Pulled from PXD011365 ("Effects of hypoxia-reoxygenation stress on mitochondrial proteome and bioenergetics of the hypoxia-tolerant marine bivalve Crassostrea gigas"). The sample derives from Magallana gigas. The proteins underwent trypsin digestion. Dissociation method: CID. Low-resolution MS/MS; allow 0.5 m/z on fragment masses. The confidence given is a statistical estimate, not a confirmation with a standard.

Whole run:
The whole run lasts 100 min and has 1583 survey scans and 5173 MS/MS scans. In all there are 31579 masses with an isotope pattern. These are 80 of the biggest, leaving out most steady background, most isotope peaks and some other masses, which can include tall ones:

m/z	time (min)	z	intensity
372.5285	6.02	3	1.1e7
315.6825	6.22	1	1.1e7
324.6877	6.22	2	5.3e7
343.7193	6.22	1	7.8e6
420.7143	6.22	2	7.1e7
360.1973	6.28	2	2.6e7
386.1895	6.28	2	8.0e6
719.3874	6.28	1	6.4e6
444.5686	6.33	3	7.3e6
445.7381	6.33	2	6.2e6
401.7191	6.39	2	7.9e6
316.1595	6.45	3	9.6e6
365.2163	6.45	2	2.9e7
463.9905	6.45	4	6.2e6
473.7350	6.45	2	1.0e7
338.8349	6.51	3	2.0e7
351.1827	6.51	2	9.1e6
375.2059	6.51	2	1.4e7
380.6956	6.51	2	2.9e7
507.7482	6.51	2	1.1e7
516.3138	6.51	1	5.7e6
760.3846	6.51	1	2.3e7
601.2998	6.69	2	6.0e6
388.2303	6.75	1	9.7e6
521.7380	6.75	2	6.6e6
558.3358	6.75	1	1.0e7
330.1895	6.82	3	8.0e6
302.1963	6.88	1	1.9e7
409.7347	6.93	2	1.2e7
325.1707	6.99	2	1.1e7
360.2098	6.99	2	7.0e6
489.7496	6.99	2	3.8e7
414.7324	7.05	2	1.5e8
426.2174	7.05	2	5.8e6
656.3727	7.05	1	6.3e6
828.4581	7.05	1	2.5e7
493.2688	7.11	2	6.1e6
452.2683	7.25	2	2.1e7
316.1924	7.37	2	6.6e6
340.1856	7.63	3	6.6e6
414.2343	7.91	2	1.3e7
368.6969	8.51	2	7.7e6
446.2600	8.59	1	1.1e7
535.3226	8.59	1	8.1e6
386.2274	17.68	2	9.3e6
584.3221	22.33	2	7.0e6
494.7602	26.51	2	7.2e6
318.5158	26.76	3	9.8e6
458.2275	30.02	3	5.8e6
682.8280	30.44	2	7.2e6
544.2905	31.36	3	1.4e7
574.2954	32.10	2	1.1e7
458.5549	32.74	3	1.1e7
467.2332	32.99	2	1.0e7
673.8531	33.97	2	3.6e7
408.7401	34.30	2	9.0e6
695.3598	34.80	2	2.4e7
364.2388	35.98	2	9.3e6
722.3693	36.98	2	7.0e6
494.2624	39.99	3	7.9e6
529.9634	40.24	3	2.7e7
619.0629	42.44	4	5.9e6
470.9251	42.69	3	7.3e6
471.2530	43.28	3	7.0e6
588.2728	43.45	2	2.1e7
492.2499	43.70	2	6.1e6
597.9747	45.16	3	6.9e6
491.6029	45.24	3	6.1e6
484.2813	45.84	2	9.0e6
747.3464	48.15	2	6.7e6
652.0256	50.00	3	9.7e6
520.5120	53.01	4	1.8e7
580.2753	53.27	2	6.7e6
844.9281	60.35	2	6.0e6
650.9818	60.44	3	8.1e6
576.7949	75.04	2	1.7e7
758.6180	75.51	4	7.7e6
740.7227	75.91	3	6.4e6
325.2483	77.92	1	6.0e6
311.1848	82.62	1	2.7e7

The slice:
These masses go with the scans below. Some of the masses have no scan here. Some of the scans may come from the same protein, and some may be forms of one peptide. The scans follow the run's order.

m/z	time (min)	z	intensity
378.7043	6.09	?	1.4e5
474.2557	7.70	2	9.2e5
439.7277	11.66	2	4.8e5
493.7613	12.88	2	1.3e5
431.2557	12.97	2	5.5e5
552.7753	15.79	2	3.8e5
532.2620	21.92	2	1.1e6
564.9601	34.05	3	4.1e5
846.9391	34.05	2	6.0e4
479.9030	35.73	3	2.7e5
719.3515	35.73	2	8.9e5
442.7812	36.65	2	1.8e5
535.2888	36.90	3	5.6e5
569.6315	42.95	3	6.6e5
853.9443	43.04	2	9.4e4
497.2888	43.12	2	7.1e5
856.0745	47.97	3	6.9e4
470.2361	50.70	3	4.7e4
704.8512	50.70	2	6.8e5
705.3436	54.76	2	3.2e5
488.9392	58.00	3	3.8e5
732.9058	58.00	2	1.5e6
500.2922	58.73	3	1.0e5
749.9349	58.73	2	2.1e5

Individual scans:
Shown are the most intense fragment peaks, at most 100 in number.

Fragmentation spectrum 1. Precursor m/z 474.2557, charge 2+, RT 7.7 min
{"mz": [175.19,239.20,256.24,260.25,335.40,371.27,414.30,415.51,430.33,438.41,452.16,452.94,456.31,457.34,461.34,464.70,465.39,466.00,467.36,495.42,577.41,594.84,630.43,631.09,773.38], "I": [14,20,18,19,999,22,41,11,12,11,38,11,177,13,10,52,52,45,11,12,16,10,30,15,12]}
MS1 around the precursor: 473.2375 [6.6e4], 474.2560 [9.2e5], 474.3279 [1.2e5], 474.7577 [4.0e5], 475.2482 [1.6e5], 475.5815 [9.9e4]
First choice: VRDFGTPR
Probability: 75%
Protein: Protocadherin Fat 4 (CGI_10011029, K1QB61, Magallana gigas), if the peptide is right
Peak annotations:
175.19 y1
239.20 b2-NH3
371.27 b3
465.39 parent-H2O^2

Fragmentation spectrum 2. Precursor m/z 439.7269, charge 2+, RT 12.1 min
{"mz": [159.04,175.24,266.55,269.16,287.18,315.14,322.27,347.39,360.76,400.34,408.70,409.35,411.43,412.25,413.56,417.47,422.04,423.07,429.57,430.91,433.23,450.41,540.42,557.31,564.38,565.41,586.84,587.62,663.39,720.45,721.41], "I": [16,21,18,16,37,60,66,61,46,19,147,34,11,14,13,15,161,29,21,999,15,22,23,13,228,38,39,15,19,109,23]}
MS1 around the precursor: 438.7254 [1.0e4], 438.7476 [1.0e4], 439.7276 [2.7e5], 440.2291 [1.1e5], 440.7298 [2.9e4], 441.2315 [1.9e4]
First choice: GTGVNQFR
Probability: 99%
Protein: Protocadherin Fat 4 (CGI_10011029, K1QB61, Magallana gigas)
Peak annotations:
175.24 y1
287.18 a4
315.14 b4
322.27 y2
360.76 y6^2
430.91 parent-H2O^2
450.41 y3
540.42 b6-NH3
557.31 b6
564.38 y4
565.41 y4 M+1
720.45 y6
721.41 y6 M+1

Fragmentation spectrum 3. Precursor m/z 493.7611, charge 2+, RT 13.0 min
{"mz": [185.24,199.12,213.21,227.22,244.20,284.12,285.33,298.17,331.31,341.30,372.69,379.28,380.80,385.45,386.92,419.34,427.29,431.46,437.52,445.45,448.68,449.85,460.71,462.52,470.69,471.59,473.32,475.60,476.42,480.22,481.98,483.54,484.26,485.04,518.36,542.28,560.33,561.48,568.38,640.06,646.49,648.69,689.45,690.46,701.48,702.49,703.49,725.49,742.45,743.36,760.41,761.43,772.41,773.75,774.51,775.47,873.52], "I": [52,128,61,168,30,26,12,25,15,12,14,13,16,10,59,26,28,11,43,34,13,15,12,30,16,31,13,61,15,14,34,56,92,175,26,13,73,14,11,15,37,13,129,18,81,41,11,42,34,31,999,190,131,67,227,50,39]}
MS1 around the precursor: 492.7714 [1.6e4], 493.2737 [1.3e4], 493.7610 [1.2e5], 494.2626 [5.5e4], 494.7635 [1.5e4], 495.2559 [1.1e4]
First choice: LLAEDGGSPK
Probability: 99%
Protein: Protocadherin Fat 4 (CGI_10011029, K1QB61, Magallana gigas)
Peak annotations:
199.12 a2
227.22 b2
244.20 y2
298.17 b3
485.04 parent-H2O^2
560.33 y6
561.48 y6 M+1
689.45 y7
690.46 y7 M+1
725.49 b8-H2O
742.45 y8-H2O
760.41 y8
761.43 y8 M+1
873.52 y9

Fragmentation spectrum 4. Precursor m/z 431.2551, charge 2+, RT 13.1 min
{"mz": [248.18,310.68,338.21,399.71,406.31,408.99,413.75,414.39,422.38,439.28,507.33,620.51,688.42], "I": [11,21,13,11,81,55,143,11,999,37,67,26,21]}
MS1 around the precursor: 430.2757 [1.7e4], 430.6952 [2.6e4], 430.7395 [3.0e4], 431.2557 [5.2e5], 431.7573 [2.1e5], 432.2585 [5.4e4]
First choice: QLLTGTTK
Probability: 99%
Protein: Protocadherin Fat 4 (CGI_10011029, K1QB61, Magallana gigas)
Peak annotations:
248.18 y2
310.68 y6^2
338.21 b3-NH3
406.31 y4
422.38 parent-H2O^2
439.28 b4-NH3
507.33 y5
620.51 y6

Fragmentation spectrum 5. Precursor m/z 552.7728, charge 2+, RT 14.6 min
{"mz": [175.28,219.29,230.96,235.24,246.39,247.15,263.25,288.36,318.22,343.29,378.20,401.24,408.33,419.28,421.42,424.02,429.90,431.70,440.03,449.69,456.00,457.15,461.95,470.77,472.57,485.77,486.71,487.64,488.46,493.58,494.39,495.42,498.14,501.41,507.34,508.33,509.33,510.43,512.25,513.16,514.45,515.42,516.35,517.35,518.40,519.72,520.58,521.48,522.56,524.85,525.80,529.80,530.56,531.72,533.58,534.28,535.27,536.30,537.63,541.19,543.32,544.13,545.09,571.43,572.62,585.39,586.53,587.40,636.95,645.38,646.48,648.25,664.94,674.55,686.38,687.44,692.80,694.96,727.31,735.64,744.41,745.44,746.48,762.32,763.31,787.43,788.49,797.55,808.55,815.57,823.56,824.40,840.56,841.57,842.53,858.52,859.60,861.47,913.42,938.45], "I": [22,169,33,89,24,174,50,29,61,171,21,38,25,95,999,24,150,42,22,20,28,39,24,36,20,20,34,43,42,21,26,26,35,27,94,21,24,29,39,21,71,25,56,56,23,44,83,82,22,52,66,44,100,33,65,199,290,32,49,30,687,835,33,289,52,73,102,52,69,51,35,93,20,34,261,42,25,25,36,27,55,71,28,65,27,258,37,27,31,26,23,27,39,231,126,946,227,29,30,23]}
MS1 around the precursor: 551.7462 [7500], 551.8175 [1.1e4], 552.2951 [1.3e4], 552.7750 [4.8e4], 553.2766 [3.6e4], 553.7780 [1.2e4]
First choice: FVATDGGNPAR
Probability: 99%
Protein: a variant or close relative of Protocadherin Fat 4 (CGI_10011029, K1QB61, Magallana gigas)
Peak annotations:
219.29 a2
247.15 b2
318.22 b3
343.29 y3
401.24 b4-H2O
419.28 b4
429.90 y9^2
516.35 b5-H2O
534.28 b5
544.13 parent-H2O^2
571.43 y6
572.62 y6 M+1
648.25 b7
686.38 y7
687.44 y7 M+1
744.41 b8-H2O
745.44 b8-NH3
746.48 b8-NH3 M+1
762.32 b8
763.31 b8 M+1
787.43 y8
788.49 y8 M+1
858.52 y9
859.60 y9 M+1
913.42 b10-NH3

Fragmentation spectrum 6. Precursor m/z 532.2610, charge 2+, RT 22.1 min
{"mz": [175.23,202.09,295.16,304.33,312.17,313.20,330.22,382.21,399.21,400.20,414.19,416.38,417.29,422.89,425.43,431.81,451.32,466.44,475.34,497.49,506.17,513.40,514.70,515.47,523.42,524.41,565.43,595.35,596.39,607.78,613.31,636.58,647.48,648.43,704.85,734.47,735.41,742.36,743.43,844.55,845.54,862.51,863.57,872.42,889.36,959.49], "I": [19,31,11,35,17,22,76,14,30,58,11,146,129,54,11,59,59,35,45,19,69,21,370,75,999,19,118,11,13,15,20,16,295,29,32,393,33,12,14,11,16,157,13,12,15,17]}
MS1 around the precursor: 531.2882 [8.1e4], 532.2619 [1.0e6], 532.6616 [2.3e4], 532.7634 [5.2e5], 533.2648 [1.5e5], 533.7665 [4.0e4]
First choice: NSQSPVFER
Probability: 99%
Protein: Protocadherin Fat 4 (CGI_10011029, K1QB61, Magallana gigas)
Peak annotations:
175.23 y1
202.09 b2
304.33 y2
313.20 b3-NH3
330.22 b3
399.21 b4-H2O
400.20 b4-NH3
417.29 b4
422.89 y7-H2O^2
431.81 y7^2
451.32 y3
466.44 y8-H2O^2
475.34 y8^2
523.42 parent-H2O^2
647.48 y5
648.43 y5 M+1
734.47 y6
735.41 y6 M+1
862.51 y7
863.57 y7 M+1

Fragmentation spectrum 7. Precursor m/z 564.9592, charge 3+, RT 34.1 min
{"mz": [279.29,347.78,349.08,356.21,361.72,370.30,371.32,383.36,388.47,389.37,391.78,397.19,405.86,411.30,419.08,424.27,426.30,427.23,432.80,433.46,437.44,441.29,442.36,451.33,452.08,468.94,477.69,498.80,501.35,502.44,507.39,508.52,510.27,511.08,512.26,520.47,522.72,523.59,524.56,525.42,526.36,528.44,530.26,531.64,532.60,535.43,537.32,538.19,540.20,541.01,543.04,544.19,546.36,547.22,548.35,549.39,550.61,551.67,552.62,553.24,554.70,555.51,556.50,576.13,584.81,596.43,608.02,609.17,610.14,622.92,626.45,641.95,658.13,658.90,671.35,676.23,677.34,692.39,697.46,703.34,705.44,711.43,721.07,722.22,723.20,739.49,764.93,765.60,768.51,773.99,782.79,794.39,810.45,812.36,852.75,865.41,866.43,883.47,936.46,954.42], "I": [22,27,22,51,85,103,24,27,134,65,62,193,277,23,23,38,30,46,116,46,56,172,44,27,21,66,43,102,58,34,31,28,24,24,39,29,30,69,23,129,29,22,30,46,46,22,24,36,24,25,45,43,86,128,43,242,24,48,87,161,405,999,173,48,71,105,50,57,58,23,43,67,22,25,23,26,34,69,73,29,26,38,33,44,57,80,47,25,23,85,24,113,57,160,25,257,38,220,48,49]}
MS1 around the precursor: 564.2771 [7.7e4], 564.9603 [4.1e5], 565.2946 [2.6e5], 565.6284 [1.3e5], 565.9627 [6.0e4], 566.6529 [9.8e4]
First choice: VRNAANLAADTANTYK
Probability: 99%
Protein: Protocadherin Fat 4 (CGI_10011029, K1QB61, Magallana gigas)
Peak annotations:
370.30 b3
371.32 b3 M+1
405.86 b8^2
411.30 y3
441.29 b4 or b9^2
498.80 b10^2
525.42 y4
526.36 y4 M+1
549.39 b11^2
596.43 y5
626.45 b6
697.46 y6
739.49 b7
773.99 b15^2
794.39 y7-H2O
810.45 b8
812.36 y7
883.47 y8
954.42 y9

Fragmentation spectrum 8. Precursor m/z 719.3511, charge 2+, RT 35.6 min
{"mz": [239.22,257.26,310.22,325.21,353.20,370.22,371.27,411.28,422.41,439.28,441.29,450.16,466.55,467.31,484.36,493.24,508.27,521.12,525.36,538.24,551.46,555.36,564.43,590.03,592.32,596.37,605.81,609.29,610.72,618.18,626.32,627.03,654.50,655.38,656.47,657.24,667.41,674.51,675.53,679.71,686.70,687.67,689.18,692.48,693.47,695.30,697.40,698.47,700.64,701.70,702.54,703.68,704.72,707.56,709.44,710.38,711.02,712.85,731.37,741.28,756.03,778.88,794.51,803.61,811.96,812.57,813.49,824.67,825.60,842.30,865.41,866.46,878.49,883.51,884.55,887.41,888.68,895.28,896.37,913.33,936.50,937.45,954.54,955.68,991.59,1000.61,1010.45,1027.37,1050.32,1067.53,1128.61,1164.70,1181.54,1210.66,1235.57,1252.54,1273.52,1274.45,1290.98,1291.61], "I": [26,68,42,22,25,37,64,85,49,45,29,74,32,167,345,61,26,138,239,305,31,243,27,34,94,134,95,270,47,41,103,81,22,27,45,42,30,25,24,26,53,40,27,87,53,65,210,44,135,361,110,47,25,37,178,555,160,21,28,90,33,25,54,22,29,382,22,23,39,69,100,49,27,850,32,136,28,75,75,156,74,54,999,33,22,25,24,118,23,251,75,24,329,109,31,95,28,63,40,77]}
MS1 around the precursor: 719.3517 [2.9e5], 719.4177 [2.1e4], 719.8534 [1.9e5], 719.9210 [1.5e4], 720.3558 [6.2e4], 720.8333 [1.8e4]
Relative to scan 7, the neutral mass is about 255.17 Da lighter. Shared peaks include that scan's y3, y4, y5, y6, y7, y8 and y9. Moved by the same mass: that scan's b6 to 371.27 (b4 here), b7 to 484.36 (b5 here), b8 to 555.36 (b6 here).
First choice: NAANLAADTANTYK
Probability: 99%
Protein: Protocadherin Fat 4 (CGI_10011029, K1QB61, Magallana gigas)
Peak annotations:
239.22 b3-H2O
257.26 b3
310.22 y2
353.20 b4-H2O
371.27 b4
411.28 y3
467.31 b5-NH3
484.36 b5
508.27 y4-NH3
525.36 y4
538.24 b6-NH3
555.36 b6
596.37 y5
609.29 b7-NH3
626.32 b7
627.03 y12^2
697.40 y6
698.47 y6 M+1
710.38 parent-H2O^2
741.28 b8
794.51 y7-H2O
812.57 y7
813.49 y7 M+1
865.41 y8-H2O
883.51 y8
884.55 y8 M+1
896.37 b10-NH3
913.33 b10
936.50 y9-H2O
954.54 y9
955.68 y9 M+1
1010.45 b11-NH3
1027.37 b11
1067.53 y10
1128.61 b12
1164.70 y11-NH3
1181.54 y11
1252.54 y12
1291.61 b13

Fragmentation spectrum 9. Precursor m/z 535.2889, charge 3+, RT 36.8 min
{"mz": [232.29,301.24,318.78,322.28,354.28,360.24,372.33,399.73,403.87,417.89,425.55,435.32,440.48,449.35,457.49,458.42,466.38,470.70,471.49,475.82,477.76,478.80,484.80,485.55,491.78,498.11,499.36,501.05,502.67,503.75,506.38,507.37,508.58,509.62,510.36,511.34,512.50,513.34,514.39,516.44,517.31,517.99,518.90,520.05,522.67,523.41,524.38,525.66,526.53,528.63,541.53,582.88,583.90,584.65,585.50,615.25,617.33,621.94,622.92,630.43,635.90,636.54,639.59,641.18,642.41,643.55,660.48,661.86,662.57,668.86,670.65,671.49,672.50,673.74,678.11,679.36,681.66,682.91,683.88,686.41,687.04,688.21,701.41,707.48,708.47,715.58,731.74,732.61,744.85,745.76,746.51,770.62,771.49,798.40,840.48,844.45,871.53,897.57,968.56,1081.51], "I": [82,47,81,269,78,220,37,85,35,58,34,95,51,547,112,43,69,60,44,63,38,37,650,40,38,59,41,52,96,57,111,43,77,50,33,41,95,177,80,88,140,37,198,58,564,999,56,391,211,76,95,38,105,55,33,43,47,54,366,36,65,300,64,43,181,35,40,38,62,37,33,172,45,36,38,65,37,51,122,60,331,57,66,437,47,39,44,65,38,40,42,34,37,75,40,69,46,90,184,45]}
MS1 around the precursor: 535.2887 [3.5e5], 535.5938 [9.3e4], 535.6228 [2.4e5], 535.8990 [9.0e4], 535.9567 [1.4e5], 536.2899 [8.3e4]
First choice: RPLTSQDVALYQGR
Probability: 99%
Protein: Protocadherin Fat 4 (CGI_10011029, K1QB61, Magallana gigas)
Peak annotations:
232.29 y2
318.78 y5^2
360.24 y3
399.73 b7^2
449.35 b8^2
484.80 b9^2
506.38 y4-NH3
507.37 y4-NH3 M+1
516.44 y9-H2O^2
523.41 y4
524.38 y4 M+1
525.66 y9^2
541.53 b10^2
622.92 b11^2
636.54 y5
687.04 b12^2
707.48 y6
708.47 y6 M+1
798.40 b7
897.57 b8
968.56 b9

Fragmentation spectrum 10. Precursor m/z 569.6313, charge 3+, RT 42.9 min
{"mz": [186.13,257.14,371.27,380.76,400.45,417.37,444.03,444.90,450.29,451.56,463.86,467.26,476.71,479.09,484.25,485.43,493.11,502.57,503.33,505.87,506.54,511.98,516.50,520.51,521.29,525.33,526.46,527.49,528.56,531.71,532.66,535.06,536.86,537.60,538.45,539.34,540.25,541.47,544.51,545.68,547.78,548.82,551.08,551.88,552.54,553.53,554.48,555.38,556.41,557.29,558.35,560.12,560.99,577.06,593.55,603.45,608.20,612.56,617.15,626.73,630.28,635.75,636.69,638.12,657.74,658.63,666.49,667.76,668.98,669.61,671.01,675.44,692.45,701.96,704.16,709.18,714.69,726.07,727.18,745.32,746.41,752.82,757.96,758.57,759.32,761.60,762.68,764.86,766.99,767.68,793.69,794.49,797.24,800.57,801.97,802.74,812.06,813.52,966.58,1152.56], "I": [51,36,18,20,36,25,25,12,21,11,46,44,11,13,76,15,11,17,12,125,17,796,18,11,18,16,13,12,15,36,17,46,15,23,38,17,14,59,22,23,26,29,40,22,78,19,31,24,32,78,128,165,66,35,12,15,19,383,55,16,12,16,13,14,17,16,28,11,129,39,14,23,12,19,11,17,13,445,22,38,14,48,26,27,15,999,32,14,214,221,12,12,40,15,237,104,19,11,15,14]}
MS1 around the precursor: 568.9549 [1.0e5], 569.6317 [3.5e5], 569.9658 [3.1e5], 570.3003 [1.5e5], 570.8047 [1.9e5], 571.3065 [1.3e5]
Relative to scan 8, this peptide measures about 269.18 Da heavier. Recurring here: that scan's b3 and b5. Moved by the same mass, divided by the ion's charge: that scan's y12^2 to 761.60 (y14^2 here).
First choice: NAANLAADTANTYKLR
Probability: 99%
Protein: Protocadherin Fat 4 (CGI_10011029, K1QB61, Magallana gigas)
Peak annotations:
186.13 b2
257.14 b3
467.26 b5-NH3
484.25 b5
485.43 b5 M+1
541.47 y9^2
577.06 y10^2
612.56 y11^2
668.98 y12^2
726.07 y13^2
761.60 y14^2
766.99 b15^2

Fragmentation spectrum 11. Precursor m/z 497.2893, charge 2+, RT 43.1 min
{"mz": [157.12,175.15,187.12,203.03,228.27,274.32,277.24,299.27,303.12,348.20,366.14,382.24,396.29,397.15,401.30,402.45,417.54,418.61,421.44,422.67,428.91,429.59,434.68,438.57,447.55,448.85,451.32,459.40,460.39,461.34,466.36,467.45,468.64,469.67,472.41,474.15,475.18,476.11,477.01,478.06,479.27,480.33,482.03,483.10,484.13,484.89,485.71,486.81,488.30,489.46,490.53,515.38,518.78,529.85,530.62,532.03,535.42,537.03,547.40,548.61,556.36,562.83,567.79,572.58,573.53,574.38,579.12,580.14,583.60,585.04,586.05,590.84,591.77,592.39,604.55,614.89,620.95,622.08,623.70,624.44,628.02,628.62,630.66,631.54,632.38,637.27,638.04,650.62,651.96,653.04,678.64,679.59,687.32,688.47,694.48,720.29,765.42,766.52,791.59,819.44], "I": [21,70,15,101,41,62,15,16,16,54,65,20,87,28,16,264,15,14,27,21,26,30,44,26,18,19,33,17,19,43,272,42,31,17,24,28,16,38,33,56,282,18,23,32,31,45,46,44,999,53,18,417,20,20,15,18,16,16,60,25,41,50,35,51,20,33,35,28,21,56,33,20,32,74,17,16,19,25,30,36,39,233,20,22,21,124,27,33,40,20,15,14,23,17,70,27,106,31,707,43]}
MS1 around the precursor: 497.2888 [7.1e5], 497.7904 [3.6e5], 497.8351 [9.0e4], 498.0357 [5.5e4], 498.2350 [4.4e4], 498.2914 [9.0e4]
First choice: TTYLIQVR
Probability: 99%
Protein: Protocadherin Fat 4 (CGI_10011029, K1QB61, Magallana gigas)
Peak annotations:
203.03 b2
274.32 y2
348.20 b3-H2O
366.14 b3
396.29 y6^2
402.45 y3
461.34 b4-H2O
479.27 b4
480.33 b4 M+1
488.30 parent-H2O^2
515.38 y4
574.38 b5-H2O
592.39 b5
628.62 y5
791.59 y6
819.44 b7

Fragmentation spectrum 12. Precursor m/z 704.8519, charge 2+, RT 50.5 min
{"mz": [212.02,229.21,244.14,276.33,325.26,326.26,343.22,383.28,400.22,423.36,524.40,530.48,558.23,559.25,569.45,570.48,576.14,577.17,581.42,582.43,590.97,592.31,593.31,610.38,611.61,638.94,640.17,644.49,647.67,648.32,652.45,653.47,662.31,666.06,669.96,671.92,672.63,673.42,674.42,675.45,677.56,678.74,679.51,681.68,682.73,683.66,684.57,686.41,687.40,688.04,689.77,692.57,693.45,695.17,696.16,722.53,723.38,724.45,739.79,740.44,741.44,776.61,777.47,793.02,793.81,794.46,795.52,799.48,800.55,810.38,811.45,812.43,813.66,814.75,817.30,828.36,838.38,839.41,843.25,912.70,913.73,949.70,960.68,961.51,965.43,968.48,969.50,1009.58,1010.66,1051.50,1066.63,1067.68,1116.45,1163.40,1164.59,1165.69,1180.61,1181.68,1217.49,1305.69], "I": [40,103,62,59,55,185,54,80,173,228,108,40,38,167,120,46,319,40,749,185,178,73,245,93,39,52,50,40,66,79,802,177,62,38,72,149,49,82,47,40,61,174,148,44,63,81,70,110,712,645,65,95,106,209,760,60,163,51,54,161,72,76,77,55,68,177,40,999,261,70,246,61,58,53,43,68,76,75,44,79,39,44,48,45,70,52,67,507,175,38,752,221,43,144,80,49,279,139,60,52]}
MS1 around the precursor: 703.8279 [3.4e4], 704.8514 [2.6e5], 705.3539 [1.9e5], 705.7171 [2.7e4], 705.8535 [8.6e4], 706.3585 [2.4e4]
First choice: NNNGPIFAGTFTR
Probability: 99%
Protein: Protocadherin Fat 4 (CGI_10011029, K1QB61, Magallana gigas)
Peak annotations:
229.21 b2
276.33 y2
325.26 b3-H2O
326.26 b3-NH3
343.22 b3
383.28 b4-NH3
400.22 b4
423.36 y3
524.40 y4
581.42 y5
582.43 y5 M+1
590.97 y11^2
592.31 b6-H2O
593.31 b6-NH3
610.38 b6
652.45 y6
653.47 y6 M+1
696.16 parent-H2O^2
740.44 b7-NH3
741.44 b7-NH3 M+1
799.48 y7
800.55 y7 M+1
810.38 b8-H2O
811.45 b8-NH3
812.43 b8-NH3 M+1
828.36 b8
912.70 y8
913.73 y8 M+1
968.48 b10-H2O
969.50 b10-NH3
1009.58 y9
1010.66 y9 M+1
1066.63 y10
1067.68 y10 M+1
1180.61 y11
1181.68 y11 M+1

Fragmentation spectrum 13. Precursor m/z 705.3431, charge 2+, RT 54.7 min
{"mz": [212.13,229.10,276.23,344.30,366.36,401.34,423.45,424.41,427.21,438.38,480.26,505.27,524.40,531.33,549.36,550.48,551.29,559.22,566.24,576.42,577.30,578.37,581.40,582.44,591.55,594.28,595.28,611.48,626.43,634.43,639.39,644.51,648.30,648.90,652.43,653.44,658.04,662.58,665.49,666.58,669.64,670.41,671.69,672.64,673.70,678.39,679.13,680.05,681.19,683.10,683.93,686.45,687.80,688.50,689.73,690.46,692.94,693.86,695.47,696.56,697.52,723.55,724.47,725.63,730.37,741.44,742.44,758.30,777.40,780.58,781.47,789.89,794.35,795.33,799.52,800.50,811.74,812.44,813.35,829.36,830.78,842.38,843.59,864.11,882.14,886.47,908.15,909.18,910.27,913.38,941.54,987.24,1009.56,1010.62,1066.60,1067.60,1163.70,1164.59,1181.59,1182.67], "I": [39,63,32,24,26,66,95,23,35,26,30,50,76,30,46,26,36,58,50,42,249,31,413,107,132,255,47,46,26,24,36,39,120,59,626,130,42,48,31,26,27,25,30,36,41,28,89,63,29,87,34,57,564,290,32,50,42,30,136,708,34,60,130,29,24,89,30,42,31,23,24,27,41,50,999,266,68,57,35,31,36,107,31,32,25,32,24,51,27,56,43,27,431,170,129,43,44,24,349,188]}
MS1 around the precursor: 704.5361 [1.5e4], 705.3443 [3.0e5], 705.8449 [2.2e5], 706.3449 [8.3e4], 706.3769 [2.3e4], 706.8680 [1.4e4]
Against scan 12, this peptide measures about 0.98 Da heavier. The peaks in common include that scan's y2, y3, y4, y5, y6, y7, y9 and y10.
First choice: NNN[+0.9840]GPIFAGTFTR
Probability: 99%
Protein: Protocadherin Fat 4 (CGI_10011029, K1QB61, Magallana gigas)
Peak annotations:
212.13 b2-NH3
229.10 b2
276.23 y2
344.30 b3
401.34 b4
423.45 y3
424.41 y3 M+1
480.26 b5-H2O
524.40 y4
581.40 y5
582.44 y5 M+1
591.55 y11^2
594.28 b6-NH3
595.28 b6-NH3 M+1
611.48 b6
634.43 y6-H2O
648.30 y12^2
652.43 y6
653.44 y6 M+1
696.56 parent-H2O^2
741.44 b7-NH3
742.44 b7-NH3 M+1
781.47 y7-H2O
799.52 y7
800.50 y7 M+1
812.44 b8-NH3
813.35 b8-NH3 M+1
829.36 b8
886.47 b9
1009.56 y9
1010.62 y9 M+1
1066.60 y10
1067.60 y10 M+1
1163.70 y11-H2O
1181.59 y11
1182.67 y11 M+1

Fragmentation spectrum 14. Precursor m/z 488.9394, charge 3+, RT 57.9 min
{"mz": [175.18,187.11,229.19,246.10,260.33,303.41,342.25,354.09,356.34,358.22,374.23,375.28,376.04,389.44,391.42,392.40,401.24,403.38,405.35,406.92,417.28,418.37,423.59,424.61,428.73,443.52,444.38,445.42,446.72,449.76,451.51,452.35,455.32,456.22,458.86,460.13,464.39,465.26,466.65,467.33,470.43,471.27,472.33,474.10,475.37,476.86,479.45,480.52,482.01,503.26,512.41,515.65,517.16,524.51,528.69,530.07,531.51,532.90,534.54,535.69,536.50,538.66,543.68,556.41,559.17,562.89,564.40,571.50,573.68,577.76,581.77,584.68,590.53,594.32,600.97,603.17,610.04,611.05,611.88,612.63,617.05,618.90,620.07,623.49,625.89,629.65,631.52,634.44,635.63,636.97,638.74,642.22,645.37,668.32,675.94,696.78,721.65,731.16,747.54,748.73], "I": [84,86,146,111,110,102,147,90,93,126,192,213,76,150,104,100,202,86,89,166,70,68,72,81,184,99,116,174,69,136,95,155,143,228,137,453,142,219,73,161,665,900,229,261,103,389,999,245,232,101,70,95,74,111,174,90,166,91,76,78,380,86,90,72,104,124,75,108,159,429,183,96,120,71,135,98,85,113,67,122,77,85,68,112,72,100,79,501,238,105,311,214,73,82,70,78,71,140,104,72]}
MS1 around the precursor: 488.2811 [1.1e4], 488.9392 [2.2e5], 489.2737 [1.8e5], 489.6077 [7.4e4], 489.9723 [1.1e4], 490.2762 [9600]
First choice: SSATTAPVTIFITR
Probability: 90%
Protein: Protocadherin Fat 4 (CGI_10011029, K1QB61, Magallana gigas)
Peak annotations:
175.18 y1 or b2
246.10 b3
358.22 b8^2
536.50 y4

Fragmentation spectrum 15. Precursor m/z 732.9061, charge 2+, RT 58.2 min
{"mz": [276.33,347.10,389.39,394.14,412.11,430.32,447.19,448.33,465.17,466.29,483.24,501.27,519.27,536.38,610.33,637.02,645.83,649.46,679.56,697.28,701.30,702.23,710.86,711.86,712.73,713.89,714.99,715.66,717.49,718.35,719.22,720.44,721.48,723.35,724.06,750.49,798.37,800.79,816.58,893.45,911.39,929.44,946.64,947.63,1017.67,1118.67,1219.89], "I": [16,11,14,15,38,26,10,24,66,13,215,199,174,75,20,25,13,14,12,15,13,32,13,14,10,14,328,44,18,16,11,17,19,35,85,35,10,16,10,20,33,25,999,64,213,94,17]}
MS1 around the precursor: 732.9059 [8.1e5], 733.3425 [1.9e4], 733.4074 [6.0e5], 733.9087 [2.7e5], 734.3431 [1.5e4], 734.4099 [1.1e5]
First choice: SSATTAPVTIFITR
Probability: 99%
Protein: Protocadherin Fat 4 (CGI_10011029, K1QB61, Magallana gigas)
Peak annotations:
430.32 b5-H2O
448.33 b5
501.27 b6-H2O
519.27 b6
536.38 y4
637.02 y12-H2O^2
649.46 y5
724.06 parent-H2O^2
750.49 y6
911.39 b10-H2O
929.44 b10
946.64 y8
947.63 y8 M+1
1017.67 y9
1118.67 y10

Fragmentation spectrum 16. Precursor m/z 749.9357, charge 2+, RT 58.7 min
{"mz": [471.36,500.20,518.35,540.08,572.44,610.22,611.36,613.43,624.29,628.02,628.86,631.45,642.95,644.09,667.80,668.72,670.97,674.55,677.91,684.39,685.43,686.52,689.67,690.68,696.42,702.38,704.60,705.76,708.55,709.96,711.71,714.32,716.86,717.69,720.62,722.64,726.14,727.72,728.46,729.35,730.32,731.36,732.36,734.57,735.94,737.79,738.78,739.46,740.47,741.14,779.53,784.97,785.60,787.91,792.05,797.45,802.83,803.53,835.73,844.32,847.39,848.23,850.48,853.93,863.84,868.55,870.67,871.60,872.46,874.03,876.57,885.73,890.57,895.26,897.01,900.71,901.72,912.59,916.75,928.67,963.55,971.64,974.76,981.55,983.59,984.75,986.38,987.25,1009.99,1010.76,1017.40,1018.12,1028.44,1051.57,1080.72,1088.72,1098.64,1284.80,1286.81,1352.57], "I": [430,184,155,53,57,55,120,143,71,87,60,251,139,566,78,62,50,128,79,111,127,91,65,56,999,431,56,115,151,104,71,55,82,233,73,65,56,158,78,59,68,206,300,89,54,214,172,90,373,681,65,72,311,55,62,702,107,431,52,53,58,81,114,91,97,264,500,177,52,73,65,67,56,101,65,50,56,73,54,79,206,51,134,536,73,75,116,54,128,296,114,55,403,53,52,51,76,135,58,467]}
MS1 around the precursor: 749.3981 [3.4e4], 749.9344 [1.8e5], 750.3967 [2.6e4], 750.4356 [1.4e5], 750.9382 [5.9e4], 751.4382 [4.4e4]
First choice: GFITVIATPQPNIK
Probability: 99%
Protein: Protocadherin Fat 4 (CGI_10011029, K1QB61, Magallana gigas)
Peak annotations:
471.36 y4
500.20 b5-H2O
518.35 b5
613.43 b6-H2O
631.45 b6
684.39 b7-H2O
696.42 y6
702.38 b7
741.14 parent-H2O^2
779.53 y7-H2O
797.45 y7
803.53 b8
850.48 y8-H2O
868.55 y8
900.71 b9
963.55 y9-H2O
981.55 y9
1028.44 b10
1080.72 y10
1352.57 b13

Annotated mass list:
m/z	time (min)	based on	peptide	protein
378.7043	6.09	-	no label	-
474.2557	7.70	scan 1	VRDFGTPR (uncertain)	Protocadherin Fat 4 (K1QB61), if the peptide is right
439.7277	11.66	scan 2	GTGVNQFR	Protocadherin Fat 4 (K1QB61)
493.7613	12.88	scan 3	LLAEDGGSPK	Protocadherin Fat 4 (K1QB61)
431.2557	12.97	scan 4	QLLTGTTK	Protocadherin Fat 4 (K1QB61)
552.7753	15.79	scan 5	FVATDGGNPAR	a variant or close relative of Protocadherin Fat 4 (K1QB61)
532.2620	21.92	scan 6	NSQSPVFER	Protocadherin Fat 4 (K1QB61)
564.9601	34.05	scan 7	VRNAANLAADTANTYK	Protocadherin Fat 4 (K1QB61)
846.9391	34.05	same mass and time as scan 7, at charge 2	VRNAANLAADTANTYK	Protocadherin Fat 4 (K1QB61)
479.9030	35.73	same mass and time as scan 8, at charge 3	NAANLAADTANTYK	Protocadherin Fat 4 (K1QB61)
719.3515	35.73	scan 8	NAANLAADTANTYK	Protocadherin Fat 4 (K1QB61)
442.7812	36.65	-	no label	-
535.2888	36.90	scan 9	RPLTSQDVALYQGR	Protocadherin Fat 4 (K1QB61)
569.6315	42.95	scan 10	NAANLAADTANTYKLR	Protocadherin Fat 4 (K1QB61)
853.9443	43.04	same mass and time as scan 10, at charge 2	NAANLAADTANTYKLR	Protocadherin Fat 4 (K1QB61)
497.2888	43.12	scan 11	TTYLIQVR	Protocadherin Fat 4 (K1QB61)
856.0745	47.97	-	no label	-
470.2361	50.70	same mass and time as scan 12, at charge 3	NNNGPIFAGTFTR	Protocadherin Fat 4 (K1QB61)
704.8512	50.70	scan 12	NNNGPIFAGTFTR	Protocadherin Fat 4 (K1QB61)
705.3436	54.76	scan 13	NNN[+0.9840]GPIFAGTFTR	Protocadherin Fat 4 (K1QB61)
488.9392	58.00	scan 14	SSATTAPVTIFITR	Protocadherin Fat 4 (K1QB61)
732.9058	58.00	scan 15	SSATTAPVTIFITR	Protocadherin Fat 4 (K1QB61)
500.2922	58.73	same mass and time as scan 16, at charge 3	GFITVIATPQPNIK	Protocadherin Fat 4 (K1QB61)
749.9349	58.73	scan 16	GFITVIATPQPNIK	Protocadherin Fat 4 (K1QB61)

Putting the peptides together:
- Scans 2, 3, 4, 5, 6, 7, 8, 9, 10, 11, 12, 13, 14, 15 and 16: 13 peptides of Protocadherin Fat 4 (CGI_10011029, K1QB61, Magallana gigas) or of its close relatives. Scan 1 may belong here too.